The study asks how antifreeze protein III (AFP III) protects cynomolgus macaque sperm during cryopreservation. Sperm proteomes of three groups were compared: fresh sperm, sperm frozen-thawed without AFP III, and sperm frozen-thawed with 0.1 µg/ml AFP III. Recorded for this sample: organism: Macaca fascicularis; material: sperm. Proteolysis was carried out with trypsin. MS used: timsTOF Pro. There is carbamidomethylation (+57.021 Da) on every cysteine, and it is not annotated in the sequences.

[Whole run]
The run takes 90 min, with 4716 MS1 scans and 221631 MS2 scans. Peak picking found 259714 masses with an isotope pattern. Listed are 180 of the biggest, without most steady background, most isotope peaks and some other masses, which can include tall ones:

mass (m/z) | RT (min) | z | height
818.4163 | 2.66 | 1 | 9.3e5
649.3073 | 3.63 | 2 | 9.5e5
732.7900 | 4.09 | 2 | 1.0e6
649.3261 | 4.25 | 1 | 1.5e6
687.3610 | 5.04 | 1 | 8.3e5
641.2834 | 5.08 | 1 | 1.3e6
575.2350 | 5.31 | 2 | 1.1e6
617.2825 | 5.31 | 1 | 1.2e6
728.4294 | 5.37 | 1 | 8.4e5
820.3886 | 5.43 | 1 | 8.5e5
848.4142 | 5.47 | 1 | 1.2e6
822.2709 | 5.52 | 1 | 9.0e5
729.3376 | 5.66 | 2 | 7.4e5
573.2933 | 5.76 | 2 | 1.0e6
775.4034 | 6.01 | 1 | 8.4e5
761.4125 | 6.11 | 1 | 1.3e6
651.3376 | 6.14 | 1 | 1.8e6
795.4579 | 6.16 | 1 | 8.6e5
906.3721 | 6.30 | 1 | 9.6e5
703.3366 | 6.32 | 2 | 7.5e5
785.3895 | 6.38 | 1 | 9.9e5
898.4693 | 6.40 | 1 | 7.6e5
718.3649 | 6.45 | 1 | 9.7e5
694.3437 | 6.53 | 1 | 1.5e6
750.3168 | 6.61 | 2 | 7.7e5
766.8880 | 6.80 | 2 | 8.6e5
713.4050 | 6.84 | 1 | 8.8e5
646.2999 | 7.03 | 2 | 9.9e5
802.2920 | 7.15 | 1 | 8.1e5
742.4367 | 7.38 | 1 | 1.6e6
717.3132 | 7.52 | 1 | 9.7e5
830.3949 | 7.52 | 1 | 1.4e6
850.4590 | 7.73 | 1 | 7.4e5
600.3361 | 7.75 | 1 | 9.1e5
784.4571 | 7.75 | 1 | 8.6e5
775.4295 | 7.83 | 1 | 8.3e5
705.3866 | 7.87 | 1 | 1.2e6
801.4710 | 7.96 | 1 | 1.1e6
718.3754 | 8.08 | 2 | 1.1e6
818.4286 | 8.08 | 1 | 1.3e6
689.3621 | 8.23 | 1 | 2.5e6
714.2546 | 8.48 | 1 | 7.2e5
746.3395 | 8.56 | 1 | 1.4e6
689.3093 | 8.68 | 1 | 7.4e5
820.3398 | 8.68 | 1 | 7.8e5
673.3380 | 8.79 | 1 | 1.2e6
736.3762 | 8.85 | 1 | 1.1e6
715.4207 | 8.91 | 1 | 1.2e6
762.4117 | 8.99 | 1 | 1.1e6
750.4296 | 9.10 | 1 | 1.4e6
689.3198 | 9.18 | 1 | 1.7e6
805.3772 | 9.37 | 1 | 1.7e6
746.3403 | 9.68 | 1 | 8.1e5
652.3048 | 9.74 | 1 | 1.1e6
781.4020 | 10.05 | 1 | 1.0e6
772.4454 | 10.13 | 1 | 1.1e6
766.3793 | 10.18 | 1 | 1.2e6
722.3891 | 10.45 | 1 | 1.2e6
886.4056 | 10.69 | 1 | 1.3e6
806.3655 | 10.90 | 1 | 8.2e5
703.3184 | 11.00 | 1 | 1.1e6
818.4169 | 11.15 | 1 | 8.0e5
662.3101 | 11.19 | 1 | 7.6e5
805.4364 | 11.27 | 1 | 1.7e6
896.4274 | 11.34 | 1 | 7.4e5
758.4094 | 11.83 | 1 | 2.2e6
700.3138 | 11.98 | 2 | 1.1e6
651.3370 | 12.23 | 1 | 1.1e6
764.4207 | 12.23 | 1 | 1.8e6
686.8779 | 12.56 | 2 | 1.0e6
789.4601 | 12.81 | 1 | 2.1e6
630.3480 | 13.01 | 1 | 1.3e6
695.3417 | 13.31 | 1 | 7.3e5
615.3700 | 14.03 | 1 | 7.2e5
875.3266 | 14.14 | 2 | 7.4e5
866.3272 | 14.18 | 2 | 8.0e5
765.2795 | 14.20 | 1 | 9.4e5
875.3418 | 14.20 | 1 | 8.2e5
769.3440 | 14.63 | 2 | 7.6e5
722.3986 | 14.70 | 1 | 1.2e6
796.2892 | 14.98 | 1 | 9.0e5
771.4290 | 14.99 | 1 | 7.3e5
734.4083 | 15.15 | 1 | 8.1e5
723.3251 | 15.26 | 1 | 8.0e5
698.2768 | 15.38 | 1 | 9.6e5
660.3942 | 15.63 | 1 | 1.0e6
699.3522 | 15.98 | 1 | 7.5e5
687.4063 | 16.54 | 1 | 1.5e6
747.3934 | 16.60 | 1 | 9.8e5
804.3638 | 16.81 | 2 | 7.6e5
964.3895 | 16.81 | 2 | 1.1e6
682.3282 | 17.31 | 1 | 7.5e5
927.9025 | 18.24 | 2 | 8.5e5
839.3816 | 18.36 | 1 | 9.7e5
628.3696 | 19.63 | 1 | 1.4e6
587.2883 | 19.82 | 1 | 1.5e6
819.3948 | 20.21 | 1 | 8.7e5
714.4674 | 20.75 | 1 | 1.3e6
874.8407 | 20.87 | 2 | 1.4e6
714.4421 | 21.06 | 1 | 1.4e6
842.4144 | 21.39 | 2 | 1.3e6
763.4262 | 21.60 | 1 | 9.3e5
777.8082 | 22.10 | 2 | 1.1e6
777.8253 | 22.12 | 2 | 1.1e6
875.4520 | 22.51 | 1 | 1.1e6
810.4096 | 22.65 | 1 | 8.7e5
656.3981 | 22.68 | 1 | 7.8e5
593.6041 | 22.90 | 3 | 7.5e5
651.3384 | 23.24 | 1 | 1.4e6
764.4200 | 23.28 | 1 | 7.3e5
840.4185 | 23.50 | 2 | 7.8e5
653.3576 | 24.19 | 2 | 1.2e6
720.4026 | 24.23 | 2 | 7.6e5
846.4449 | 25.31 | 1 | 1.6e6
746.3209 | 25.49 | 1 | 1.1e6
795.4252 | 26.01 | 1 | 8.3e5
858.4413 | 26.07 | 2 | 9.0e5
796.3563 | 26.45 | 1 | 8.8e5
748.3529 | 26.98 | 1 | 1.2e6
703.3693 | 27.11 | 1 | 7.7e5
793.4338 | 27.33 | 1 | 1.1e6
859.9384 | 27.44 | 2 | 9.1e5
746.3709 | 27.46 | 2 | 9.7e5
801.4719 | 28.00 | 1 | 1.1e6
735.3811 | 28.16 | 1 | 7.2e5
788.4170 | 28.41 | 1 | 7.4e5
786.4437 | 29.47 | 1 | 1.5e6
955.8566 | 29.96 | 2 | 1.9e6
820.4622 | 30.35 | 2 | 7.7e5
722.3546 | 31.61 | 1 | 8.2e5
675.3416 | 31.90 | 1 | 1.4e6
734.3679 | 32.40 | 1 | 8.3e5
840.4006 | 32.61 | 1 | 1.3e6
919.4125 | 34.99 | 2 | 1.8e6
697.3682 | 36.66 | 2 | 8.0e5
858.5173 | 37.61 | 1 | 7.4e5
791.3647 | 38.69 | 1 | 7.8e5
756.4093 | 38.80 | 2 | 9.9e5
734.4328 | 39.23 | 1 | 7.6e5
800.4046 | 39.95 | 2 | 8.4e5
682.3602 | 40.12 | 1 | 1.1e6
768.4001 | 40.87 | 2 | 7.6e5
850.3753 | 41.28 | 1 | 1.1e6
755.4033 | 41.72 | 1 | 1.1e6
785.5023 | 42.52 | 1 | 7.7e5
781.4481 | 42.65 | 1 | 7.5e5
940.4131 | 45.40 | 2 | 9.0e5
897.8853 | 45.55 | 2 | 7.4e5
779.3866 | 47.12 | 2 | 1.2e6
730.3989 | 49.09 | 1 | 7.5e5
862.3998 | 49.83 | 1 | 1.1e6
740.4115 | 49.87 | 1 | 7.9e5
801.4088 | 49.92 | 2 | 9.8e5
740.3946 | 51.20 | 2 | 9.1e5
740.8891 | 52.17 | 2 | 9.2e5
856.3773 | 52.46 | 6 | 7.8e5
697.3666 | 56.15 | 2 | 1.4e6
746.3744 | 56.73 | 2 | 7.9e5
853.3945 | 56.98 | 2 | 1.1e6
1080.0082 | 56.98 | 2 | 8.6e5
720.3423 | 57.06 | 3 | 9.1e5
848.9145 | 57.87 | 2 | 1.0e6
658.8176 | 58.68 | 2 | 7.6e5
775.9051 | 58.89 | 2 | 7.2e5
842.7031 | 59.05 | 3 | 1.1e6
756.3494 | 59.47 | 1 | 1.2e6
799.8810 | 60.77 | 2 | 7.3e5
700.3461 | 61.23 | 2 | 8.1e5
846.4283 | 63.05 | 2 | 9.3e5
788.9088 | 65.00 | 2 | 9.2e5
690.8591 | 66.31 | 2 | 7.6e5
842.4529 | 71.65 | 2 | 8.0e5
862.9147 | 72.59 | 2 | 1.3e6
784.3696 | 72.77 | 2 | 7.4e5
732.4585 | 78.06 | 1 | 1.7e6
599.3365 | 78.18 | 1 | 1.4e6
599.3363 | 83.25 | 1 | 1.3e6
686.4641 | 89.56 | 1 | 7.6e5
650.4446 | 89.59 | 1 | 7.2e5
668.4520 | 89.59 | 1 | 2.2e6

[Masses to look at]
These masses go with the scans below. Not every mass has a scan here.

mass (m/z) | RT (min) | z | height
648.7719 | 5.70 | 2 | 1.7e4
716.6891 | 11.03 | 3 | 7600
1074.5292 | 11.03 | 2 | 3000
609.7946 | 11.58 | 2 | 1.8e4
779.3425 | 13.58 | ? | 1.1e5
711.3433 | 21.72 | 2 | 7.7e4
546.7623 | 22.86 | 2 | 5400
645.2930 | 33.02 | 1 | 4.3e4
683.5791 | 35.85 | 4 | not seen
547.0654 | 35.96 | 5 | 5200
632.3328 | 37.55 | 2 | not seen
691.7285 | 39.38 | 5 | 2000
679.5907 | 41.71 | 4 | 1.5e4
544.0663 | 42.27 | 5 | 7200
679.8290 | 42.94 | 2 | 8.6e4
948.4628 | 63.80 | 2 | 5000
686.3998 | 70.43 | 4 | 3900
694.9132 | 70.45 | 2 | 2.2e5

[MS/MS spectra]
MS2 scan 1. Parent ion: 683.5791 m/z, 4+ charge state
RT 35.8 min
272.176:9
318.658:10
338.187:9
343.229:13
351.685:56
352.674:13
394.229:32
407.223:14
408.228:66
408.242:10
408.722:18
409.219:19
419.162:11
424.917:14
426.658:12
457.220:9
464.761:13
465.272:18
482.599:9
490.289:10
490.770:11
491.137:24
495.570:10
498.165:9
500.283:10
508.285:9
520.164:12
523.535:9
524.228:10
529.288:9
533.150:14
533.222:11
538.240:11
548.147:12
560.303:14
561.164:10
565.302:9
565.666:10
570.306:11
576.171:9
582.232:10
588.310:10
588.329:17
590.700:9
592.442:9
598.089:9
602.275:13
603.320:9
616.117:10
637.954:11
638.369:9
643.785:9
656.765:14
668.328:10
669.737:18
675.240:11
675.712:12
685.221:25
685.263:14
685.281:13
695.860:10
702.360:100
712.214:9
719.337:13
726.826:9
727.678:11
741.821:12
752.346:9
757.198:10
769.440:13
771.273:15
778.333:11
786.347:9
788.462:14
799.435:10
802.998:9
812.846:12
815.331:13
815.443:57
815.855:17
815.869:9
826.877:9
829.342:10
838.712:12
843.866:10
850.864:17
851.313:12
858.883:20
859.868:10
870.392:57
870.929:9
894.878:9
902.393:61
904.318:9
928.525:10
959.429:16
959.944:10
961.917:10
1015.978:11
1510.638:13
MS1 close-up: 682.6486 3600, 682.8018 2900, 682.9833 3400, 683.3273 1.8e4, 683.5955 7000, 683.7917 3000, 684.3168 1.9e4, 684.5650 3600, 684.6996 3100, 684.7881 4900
Best candidate: HLHSLNLLSSEGGSHEHDINFLM[Oxidation]K 60%; other 40%
Assignments: 343.229: y3-CH4SO+, 351.685: b6++, 407.223: y3+, 408.228: b7++, 457.220: b4-H2O+, 464.761: b8++, 508.285: b9++, 570.306: b5-H2O+, 588.329: b5+, 668.328: y5+, 702.360: b6+, 815.443: b7+, 826.877: y15-CH4SO++, 858.883: y15++, 870.392: y16-CH4SO++, 902.393: y16++, 928.525: b8+

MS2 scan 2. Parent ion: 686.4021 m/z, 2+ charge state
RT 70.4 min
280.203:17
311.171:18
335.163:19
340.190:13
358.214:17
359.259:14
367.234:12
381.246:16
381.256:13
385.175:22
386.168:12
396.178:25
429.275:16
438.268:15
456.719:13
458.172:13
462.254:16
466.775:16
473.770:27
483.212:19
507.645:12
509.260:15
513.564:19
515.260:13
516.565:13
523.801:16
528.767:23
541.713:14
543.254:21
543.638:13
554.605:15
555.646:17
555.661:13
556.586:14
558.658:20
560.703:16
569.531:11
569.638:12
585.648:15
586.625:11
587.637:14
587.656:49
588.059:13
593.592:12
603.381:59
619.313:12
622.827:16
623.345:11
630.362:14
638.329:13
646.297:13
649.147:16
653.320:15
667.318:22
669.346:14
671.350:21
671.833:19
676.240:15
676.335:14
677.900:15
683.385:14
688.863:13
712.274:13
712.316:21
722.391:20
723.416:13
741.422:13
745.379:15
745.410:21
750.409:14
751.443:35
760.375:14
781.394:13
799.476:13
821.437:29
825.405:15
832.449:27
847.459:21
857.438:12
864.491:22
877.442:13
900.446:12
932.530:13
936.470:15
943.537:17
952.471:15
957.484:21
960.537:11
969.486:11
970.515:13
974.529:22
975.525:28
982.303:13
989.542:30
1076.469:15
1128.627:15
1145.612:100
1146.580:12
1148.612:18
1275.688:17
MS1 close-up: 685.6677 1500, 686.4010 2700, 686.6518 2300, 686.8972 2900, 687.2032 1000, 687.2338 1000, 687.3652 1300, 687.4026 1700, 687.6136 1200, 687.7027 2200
Best candidate: not identified

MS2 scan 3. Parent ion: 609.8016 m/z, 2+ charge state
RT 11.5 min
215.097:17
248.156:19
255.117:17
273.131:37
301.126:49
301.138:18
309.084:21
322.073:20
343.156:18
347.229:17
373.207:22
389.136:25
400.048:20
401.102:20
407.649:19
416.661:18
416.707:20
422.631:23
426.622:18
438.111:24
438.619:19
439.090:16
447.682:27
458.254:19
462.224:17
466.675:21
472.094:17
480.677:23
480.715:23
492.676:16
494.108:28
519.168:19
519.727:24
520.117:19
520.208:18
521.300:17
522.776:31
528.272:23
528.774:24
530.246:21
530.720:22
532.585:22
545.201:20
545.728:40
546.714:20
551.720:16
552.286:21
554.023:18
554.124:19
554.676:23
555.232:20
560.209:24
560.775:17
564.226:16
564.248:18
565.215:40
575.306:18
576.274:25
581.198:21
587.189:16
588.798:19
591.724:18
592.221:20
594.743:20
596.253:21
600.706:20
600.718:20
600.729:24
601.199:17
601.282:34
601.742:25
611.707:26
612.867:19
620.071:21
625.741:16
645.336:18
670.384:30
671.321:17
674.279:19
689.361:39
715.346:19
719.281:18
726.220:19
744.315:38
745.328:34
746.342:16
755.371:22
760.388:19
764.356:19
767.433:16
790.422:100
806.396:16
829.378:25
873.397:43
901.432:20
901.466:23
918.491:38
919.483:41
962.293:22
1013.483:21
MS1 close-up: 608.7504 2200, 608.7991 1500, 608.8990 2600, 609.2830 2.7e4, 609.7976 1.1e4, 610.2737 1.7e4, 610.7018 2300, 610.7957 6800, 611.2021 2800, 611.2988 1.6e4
Best candidate: YHQTDVQVTK 65%; other 35%
Assignments: 248.156: y2+, 273.131: a2+, 301.126: b2+, 347.229: y3+, 458.254: y4-NH3+, 528.272: y9++, 528.774: y9++ 13C, 530.246: b4+, 601.282: parent-NH3++, 744.315: b6+, 790.422: y7+, 901.466: y8-NH3+, 918.491: y8+

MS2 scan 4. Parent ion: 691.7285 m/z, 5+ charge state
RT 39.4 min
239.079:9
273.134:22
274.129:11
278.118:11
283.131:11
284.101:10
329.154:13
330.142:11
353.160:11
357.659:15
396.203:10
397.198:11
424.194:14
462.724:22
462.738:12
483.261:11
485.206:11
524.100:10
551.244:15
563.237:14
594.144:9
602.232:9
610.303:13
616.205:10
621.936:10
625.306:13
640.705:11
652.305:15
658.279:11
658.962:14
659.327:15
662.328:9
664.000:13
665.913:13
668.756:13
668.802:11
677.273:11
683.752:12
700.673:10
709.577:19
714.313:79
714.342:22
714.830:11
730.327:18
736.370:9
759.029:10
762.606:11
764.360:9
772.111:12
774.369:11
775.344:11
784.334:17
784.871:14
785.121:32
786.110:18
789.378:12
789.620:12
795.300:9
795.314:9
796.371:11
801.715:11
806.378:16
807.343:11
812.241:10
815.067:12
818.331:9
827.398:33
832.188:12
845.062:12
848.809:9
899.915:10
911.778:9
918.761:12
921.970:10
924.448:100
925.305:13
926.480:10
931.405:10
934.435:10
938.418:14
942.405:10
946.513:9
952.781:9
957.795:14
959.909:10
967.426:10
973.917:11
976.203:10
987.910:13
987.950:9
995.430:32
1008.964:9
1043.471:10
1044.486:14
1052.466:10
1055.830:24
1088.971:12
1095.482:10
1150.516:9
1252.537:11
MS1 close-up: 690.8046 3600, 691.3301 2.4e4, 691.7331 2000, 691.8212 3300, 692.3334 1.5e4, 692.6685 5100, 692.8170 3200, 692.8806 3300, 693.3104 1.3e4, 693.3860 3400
Best candidate: NWAGTGHSLQQVTGHDHYNADLKPIYGFN[Deamidated]GR 50%; other 50%
Assignments: 273.134: a2+, 284.101: b2-NH3+, 329.154: y3-H2O+, 330.142: y3-NH3+, 357.659: y6++, 462.724: b9++, 462.738: y8++, 551.244: y5+, 714.313: y6+, 759.029: y20+++, 801.715: b22+++, 806.378: y14-NH3++, 827.398: y7+, 924.448: b9+, 995.430: b18++, 1043.471: b19-H2O++, 1052.466: b19++

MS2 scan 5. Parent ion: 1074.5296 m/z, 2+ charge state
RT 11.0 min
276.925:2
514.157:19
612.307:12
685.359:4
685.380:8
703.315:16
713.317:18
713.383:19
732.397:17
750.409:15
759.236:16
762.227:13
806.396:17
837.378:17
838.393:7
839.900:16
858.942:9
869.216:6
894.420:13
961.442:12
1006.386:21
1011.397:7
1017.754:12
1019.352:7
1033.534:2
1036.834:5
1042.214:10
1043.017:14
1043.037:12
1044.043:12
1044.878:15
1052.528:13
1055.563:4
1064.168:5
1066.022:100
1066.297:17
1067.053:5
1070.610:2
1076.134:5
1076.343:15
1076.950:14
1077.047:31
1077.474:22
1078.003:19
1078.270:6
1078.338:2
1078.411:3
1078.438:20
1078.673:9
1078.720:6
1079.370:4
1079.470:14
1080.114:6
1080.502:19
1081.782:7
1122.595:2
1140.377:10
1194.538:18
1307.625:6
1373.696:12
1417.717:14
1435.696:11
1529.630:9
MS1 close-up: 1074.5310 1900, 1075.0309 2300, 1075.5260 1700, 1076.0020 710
Best candidate: LLQDKDQLTQQM[Oxidation]QQGTTR 90%
Assignments: 685.380: a6+, 713.383: b6+, 837.378: y7+, 839.900: y14++, 961.442: y16++, 1055.563: b9+, 1066.022: parent-NH3++, 1194.538: y10+, 1307.625: y11+, 1435.696: y12+

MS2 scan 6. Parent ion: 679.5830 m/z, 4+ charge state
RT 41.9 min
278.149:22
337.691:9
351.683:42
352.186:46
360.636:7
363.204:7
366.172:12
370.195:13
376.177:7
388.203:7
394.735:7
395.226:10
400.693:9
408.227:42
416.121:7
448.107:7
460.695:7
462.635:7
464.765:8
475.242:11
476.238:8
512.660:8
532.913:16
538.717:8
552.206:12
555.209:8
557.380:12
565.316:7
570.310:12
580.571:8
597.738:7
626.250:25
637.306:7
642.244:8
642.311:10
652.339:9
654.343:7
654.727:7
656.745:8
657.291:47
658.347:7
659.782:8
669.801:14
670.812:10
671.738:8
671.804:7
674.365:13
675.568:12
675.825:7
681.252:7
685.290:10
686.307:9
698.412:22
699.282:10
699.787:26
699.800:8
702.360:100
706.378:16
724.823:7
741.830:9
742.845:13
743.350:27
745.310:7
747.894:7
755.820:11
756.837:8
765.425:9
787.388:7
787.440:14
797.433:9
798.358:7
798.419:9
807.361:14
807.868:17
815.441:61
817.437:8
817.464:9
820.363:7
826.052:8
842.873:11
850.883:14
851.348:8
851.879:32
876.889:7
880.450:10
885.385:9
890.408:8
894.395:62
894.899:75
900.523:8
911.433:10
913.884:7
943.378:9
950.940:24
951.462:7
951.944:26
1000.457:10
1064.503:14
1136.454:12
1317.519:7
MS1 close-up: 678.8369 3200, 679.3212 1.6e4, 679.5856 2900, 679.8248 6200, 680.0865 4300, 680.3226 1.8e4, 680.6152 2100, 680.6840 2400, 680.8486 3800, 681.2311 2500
Best candidate: HLHSLNLLSSEGGSHEHDINFLMK 99%
Assignments: 278.149: y2+, 351.683: b6++, 366.172: HDI internal, 370.195: b3-H2O+, 388.203: b3+, 408.227: b7++, 464.765: b8++, 475.242: b4+, 570.310: b5-H2O+, 642.311: y10++, 652.339: y5+, 674.365: a6+, 702.360: b6+, 742.845: y13++, 765.425: y6+, 797.433: b7-H2O+, 798.358: y14-H2O++, 798.419: b7-NH3+, 807.361: y14++, 807.868: y14++ 13C, 815.441: b7+, 850.883: y15++, 880.450: y7+, 885.385: y16-H2O++, 894.395: y16++, 894.899: y16++ 13C, 950.940: y17++, 1064.503: y19++

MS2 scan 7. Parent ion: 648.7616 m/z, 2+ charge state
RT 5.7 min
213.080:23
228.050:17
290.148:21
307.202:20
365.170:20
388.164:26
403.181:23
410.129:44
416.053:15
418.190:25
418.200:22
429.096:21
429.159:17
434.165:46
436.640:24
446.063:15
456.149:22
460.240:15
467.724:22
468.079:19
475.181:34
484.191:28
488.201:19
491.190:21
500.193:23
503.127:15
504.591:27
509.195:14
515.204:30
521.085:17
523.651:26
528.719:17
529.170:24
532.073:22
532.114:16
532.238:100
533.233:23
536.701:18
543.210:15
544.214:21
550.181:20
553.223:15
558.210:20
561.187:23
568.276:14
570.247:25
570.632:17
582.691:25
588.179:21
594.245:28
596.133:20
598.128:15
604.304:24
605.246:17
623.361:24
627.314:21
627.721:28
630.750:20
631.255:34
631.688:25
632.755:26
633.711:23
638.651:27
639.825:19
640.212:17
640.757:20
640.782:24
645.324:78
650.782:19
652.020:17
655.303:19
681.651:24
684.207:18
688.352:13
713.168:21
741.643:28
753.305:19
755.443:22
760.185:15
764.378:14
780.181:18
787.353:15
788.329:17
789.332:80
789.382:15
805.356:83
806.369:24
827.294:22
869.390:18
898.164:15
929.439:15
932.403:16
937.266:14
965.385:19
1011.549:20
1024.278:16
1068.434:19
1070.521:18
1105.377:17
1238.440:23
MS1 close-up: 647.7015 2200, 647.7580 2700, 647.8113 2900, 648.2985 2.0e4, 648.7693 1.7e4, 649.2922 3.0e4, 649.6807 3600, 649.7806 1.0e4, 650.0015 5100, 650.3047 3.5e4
Best candidate: ETTCCINENR 99%
Assignments: 403.181: y6++, 418.200: y3+, 532.238: y4+, 627.314: y5-H2O+, 645.324: y5+, 787.353: y6-H2O+, 788.329: y6-NH3+, 805.356: y6+, 965.385: y7+, 1105.377: b9-NH3+

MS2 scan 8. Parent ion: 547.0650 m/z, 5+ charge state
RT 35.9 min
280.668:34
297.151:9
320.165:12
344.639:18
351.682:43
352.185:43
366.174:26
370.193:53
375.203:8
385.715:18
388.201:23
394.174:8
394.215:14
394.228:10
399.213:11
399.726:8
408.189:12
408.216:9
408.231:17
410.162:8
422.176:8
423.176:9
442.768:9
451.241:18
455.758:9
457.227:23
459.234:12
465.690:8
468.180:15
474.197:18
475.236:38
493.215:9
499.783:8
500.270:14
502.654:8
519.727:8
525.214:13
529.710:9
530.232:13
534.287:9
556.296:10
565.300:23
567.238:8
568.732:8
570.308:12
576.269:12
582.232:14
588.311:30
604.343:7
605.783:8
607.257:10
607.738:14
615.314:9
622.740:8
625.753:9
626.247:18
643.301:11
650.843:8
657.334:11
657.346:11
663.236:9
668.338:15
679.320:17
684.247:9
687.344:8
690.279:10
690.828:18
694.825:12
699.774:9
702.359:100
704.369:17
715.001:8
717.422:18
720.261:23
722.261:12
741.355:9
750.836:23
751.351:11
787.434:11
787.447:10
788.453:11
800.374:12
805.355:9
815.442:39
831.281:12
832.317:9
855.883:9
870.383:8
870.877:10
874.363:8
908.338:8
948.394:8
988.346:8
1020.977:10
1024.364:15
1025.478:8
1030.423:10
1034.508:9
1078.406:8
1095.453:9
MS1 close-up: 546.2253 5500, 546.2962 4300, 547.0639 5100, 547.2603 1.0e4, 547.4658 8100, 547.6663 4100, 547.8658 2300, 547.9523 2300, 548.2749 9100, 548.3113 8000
Relative to scan 6, this peptide measures about 15.99 Da heavier. The peaks in common include that scan's b3+, b4+, b6+, b6++, b7+ and b7++. Moved by the same mass, divided by the ion's charge: scan 6's y5+ to 668.338, y13++ to 750.836.
Best candidate: HLHSLNLLSSEGGSHEHDINFLM[Oxidation]K 60%; other 40%
Assignments: 351.682: b6++, 366.174: HDI internal, 370.193: b3-H2O+, 388.201: b3+, 399.213: b7-H2O++, 408.189: FLM[Oxidation] internal, 408.231: b7++, 455.758: b8-H2O++, 457.227: b4-H2O+, 475.236: b4+, 570.308: b5-H2O+, 588.311: b5+, 668.338: y5+, 702.359: b6+, 717.422: y6-CH4SO+, 750.836: y13++, 787.447: a7+, 788.453: a7+ 13C, 815.442: b7+

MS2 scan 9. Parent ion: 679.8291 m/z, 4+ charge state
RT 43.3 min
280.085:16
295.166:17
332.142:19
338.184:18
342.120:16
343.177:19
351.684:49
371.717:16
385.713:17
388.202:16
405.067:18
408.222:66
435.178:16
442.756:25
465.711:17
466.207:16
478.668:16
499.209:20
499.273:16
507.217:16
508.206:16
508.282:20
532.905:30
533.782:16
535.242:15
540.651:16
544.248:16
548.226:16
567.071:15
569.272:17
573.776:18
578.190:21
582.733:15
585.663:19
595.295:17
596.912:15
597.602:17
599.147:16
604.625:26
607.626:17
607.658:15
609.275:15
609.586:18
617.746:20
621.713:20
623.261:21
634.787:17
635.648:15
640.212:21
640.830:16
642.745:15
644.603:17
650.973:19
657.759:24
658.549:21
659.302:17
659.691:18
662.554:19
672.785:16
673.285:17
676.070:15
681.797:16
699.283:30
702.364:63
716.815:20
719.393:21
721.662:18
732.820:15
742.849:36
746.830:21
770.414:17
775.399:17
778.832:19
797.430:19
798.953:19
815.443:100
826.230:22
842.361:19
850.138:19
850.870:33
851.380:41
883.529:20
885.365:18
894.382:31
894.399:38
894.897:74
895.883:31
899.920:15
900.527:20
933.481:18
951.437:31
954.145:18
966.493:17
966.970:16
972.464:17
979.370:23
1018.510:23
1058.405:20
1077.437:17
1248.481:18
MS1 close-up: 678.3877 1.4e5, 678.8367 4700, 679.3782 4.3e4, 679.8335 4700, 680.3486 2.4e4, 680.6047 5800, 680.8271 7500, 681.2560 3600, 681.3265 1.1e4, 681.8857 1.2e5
Best candidate: unassigned

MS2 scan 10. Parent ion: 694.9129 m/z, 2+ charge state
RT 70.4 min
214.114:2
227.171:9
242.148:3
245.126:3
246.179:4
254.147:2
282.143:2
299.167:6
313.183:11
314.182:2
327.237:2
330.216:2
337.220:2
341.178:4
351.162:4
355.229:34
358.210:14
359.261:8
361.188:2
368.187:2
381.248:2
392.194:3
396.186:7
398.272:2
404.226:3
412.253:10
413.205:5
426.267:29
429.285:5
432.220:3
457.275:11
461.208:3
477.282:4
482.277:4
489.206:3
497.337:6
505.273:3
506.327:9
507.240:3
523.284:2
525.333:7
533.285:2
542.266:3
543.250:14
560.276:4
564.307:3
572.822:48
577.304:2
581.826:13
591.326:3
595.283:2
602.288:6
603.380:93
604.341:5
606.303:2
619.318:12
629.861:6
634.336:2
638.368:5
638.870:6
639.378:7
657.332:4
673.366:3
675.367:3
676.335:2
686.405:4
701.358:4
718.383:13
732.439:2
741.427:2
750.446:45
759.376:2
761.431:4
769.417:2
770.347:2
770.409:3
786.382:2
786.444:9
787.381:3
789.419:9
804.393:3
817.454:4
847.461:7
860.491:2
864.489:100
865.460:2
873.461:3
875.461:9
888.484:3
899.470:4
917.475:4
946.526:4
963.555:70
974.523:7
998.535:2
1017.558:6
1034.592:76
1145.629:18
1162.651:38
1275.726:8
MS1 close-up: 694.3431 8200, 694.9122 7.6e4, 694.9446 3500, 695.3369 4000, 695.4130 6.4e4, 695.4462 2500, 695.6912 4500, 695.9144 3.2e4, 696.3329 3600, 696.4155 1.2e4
Best candidate: ILQAVNFPFLVK 99%
Assignments: 214.114: VN internal, 227.171: b2+, 242.148: LQ internal, 245.126: FP internal, 246.179: y2+, 299.167: QAV internal, 313.183: LQA internal, 327.237: a3+, 337.220: b3-H2O+, 355.229: b3+, 358.210: PFL internal, 359.261: y3+, 392.194: FPF internal, 398.272: a4+, 412.253: LQAV internal, 426.267: b4+, 432.220: AVNF internal, 457.275: PFLV internal, 482.277: y8++, 497.337: a5+, 505.273: FPFL internal, 506.327: y4+, 525.333: b5+, 581.826: y10++, 603.380: y5+, 629.861: y11-NH3++, 638.368: y11++, 638.870: y11++ 13C, 639.378: b6+, 686.405: parent-NH3++, 750.446: y6+, 769.417: b7-NH3+, 786.444: b7+, 847.461: y7-NH3+, 864.489: y7+, 946.526: y8-NH3+, 963.555: y8+, 1017.558: y9-NH3+, 1034.592: y9+, 1145.629: y10-NH3+, 1162.651: y10+, 1275.726: y11+

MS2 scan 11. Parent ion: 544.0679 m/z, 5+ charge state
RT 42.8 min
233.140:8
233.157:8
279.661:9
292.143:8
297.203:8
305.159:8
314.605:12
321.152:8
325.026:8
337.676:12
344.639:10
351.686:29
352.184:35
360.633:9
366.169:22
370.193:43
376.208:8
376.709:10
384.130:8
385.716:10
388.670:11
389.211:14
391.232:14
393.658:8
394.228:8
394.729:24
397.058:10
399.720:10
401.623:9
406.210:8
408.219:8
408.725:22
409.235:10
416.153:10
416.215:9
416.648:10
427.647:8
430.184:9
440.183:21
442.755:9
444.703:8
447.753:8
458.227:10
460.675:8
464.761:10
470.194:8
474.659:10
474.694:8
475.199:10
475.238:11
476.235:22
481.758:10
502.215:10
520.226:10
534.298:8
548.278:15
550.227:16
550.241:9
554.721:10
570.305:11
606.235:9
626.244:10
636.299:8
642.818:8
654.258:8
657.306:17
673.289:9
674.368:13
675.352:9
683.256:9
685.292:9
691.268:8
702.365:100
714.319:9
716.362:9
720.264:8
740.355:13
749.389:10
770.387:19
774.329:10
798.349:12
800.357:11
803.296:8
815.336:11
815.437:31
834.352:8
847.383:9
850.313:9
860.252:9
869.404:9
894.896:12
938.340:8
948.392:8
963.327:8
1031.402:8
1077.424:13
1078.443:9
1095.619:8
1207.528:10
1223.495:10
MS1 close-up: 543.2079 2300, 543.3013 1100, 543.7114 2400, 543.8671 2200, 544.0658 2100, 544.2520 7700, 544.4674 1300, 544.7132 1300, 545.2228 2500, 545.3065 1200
Best candidate: HLHSLNLLSSEGGSHEHDINFLMK isolated at M+1 35%; HLHSLNLLSSEGGSHEHDIN[Deamidated]FLMK 15%; other 50%
A deamidated peptide is hard to tell from a heavier isotope of the unmodified one.
Assignments under the best match: 233.140: b2-H2O+, 351.686: b6++, 352.184: b6++ 13C, 370.193: b3-H2O+, 391.232: y3+, 399.720: b7-NH3++, 408.219: b7++, 464.761: b8++, 475.238: b4+, 570.305: b5-H2O+, 674.368: a6+, 702.365: b6+, 798.349: y14-H2O++, 815.437: b7+

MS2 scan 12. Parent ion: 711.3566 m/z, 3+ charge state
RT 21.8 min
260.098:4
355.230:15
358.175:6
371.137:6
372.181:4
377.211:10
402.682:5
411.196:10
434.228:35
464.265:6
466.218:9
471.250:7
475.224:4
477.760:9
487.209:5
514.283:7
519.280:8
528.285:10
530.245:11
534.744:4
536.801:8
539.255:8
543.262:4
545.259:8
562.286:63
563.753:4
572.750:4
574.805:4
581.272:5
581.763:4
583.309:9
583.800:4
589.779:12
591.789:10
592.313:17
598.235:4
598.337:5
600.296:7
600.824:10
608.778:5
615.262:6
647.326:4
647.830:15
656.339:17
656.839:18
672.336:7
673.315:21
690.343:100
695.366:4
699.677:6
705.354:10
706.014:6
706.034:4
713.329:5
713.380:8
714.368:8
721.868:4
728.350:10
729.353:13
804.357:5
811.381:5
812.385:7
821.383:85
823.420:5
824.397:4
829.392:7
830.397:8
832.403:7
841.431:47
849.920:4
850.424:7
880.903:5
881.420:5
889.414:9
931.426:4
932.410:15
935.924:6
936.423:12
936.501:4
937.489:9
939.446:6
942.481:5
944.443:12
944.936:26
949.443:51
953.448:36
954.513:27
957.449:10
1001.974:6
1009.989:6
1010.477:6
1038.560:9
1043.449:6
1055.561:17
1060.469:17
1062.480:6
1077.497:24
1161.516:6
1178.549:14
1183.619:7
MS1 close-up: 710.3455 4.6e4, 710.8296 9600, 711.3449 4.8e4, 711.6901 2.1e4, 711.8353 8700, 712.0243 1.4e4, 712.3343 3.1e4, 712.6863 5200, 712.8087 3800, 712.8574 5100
Relative to scan 5, the neutral mass is about 16.00 Da lighter. The peaks in common include scan 5's b6+ and b9+. Shifted by that mass, divided by the ion's charge: scan 5's y7+ to 821.383, y10+ to 1178.549, y16++ to 953.448.
Best candidate: LLQDKDQLTQQMQQGTTR 99%
Assignments: 355.230: b3+, 372.181: QDK internal, 377.211: y3+, 402.682: y7-NH3++, 411.196: y7++, 434.228: y4+, 466.218: y8-H2O++, 471.250: QLTQ internal, 475.224: y8++, 477.760: b8++, 487.209: QDKD internal, 519.280: b9-H2O++, 528.285: b9++, 530.245: y9-H2O++, 539.255: y9++, 545.259: y5-NH3+, 562.286: y5+, 583.309: b10-H2O++, 583.800: b10-NH3++, 589.779: y10++, 592.313: b10++, 647.830: b11-NH3++, 656.339: b11++, 656.839: b11++ 13C, 672.336: y6-H2O+, 673.315: y6-NH3+, 690.343: y6+, 695.366: b6-H2O+, 705.354: parent-H2O+++, 713.380: b6+, 721.868: b12++, 804.357: y7-NH3+, 821.383: y7+, 823.420: b7-H2O+, 824.397: b7-NH3+, 841.431: b7+, 849.920: b14++, 850.424: b14++ 13C, 880.903: y15-NH3++, 889.414: y15++, 931.426: y8-H2O+, 932.410: y8-NH3+, 936.501: b8-H2O+, 937.489: b8-NH3+, 944.443: y16-H2O++, 944.936: y16-NH3++, 949.443: y8+, 953.448: y16++, 954.513: b8+, 1009.989: y17++, 1055.561: b9+, 1060.469: y9-NH3+, 1077.497: y9+, 1161.516: y10-NH3+, 1178.549: y10+, 1183.619: b10+

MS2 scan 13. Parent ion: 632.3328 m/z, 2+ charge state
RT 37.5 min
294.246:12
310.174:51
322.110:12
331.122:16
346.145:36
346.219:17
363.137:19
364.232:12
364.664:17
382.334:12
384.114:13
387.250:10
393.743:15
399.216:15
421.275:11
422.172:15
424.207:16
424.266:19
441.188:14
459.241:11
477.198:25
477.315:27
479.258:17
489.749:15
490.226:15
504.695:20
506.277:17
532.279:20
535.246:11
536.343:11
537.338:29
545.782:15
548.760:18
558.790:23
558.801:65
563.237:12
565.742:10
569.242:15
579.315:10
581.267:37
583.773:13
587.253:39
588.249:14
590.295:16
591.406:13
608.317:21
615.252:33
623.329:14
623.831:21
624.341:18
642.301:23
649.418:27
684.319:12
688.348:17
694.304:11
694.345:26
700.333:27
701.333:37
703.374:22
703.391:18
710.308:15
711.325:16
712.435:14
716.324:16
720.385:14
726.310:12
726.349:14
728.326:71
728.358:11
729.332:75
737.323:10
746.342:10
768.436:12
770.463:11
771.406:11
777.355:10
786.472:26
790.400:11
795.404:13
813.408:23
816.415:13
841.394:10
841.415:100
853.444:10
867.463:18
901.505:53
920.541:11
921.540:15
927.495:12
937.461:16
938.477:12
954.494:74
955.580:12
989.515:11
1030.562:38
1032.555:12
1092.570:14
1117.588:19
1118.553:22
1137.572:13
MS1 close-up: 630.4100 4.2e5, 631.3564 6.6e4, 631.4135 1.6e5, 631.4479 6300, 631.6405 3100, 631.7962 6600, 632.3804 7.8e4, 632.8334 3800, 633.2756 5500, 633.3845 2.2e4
Best candidate: FSQDHLLIYK 99%
Assignments: 310.174: y2+, 331.122: SQD internal, 346.145: b3-NH3+, 364.232: HLL internal, 364.664: b6++, 393.743: y6++, 477.315: HLLI internal, 479.258: DHLL internal, 506.277: y8-H2O++, 536.343: y4+, 558.801: y9++, 587.253: a5+, 615.252: b5+, 623.329: parent-H2O++, 623.831: parent-NH3++, 649.418: y5+, 700.333: a6+, 710.308: b6-H2O+, 728.326: b6+, 786.472: y6+, 841.415: b7+, 901.505: y7+, 937.461: b8-NH3+, 954.494: b8+

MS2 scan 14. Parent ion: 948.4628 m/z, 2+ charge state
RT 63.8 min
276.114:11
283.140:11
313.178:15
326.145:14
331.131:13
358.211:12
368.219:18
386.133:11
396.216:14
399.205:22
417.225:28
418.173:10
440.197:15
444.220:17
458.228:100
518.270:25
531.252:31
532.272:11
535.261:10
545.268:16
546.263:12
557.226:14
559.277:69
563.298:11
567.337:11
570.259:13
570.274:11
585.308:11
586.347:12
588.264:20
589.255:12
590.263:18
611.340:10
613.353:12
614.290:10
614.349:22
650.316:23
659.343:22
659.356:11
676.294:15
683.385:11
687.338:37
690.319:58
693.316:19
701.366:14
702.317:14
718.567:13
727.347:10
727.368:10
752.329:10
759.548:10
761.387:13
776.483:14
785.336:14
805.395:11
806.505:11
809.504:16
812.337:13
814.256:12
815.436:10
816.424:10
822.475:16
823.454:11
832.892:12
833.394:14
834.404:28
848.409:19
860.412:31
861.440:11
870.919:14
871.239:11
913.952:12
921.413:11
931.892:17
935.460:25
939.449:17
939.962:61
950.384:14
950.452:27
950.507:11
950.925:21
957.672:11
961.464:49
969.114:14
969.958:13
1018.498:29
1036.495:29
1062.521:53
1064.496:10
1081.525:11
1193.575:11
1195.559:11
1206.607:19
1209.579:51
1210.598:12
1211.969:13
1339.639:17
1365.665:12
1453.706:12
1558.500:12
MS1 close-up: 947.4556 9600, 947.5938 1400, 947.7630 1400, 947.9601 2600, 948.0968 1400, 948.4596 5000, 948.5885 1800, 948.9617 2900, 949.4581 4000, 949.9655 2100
Best candidate: AAGMLSGVFTTGIMTPGER 99%
Assignments: 444.220: b5+, 458.228: y4+, 531.252: b6+, 559.277: y5+, 570.274: b7-H2O+, 588.264: b7+, 659.343: a8+, 687.338: b8+, 690.319: y6+, 834.404: b9+, 860.412: y8+, 935.460: b10+, 939.449: parent-H2O++, 939.962: parent-NH3++, 961.464: y9+, 1018.498: b11-H2O+, 1036.495: b11+, 1062.521: y10+, 1206.607: b13+, 1209.579: y11+, 1365.665: y13+

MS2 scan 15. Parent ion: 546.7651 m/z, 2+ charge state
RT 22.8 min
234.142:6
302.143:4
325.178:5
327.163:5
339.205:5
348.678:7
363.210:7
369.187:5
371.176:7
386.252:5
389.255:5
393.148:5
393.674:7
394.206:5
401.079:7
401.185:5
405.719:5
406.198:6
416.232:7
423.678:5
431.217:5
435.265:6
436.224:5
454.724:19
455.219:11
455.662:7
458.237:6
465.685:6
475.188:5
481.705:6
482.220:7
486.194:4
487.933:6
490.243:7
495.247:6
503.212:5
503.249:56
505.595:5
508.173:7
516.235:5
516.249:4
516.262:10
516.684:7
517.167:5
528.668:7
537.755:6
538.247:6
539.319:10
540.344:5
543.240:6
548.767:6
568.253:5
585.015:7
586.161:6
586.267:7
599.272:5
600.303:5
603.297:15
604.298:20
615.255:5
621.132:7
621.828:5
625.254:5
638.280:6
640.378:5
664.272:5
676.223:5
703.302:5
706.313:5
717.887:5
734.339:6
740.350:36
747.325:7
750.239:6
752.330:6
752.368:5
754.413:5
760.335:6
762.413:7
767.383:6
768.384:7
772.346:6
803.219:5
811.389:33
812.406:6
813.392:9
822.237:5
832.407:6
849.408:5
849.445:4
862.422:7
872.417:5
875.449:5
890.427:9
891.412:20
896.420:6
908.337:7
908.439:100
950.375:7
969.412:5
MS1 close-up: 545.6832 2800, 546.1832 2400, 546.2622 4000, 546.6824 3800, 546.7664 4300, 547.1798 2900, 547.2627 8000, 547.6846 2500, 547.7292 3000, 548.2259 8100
Best candidate: SPPAHSGFHR 99%
Assignments: 406.198: y7++, 454.724: y8++, 503.249: y9++, 516.262: y4+, 537.755: parent-H2O++, 538.247: parent-NH3++, 586.267: y5-NH3+, 603.297: y5+, 740.350: y6+, 811.389: y7+, 890.427: y8-H2O+, 891.412: y8-NH3+, 908.439: y8+

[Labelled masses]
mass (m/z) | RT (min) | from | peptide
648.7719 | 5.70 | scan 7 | ETTCCINENR
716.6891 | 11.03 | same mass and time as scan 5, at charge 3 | LLQDKDQLTQQM[Oxidation]QQGTTR
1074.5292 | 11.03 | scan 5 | LLQDKDQLTQQM[Oxidation]QQGTTR
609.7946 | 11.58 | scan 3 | YHQTDVQVTK (uncertain)
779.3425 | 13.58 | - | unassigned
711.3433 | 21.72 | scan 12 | LLQDKDQLTQQMQQGTTR
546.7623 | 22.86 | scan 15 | SPPAHSGFHR
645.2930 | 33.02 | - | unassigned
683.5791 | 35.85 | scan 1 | HLHSLNLLSSEGGSHEHDINFLM[Oxidation]K (uncertain)
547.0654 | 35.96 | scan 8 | HLHSLNLLSSEGGSHEHDINFLM[Oxidation]K (uncertain)
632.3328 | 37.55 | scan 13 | FSQDHLLIYK
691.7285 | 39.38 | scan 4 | NWAGTGHSLQQVTGHDHYNADLKPIYGFN[Deamidated]GR (uncertain)
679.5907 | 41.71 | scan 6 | HLHSLNLLSSEGGSHEHDINFLMK
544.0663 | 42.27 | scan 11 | HLHSLNLLSSEGGSHEHDINFLMK isolated at M+1 (only a guess)
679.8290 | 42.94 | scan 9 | unassigned
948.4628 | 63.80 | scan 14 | AAGMLSGVFTTGIMTPGER
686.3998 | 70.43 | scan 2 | unassigned
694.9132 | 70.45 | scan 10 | ILQAVNFPFLVK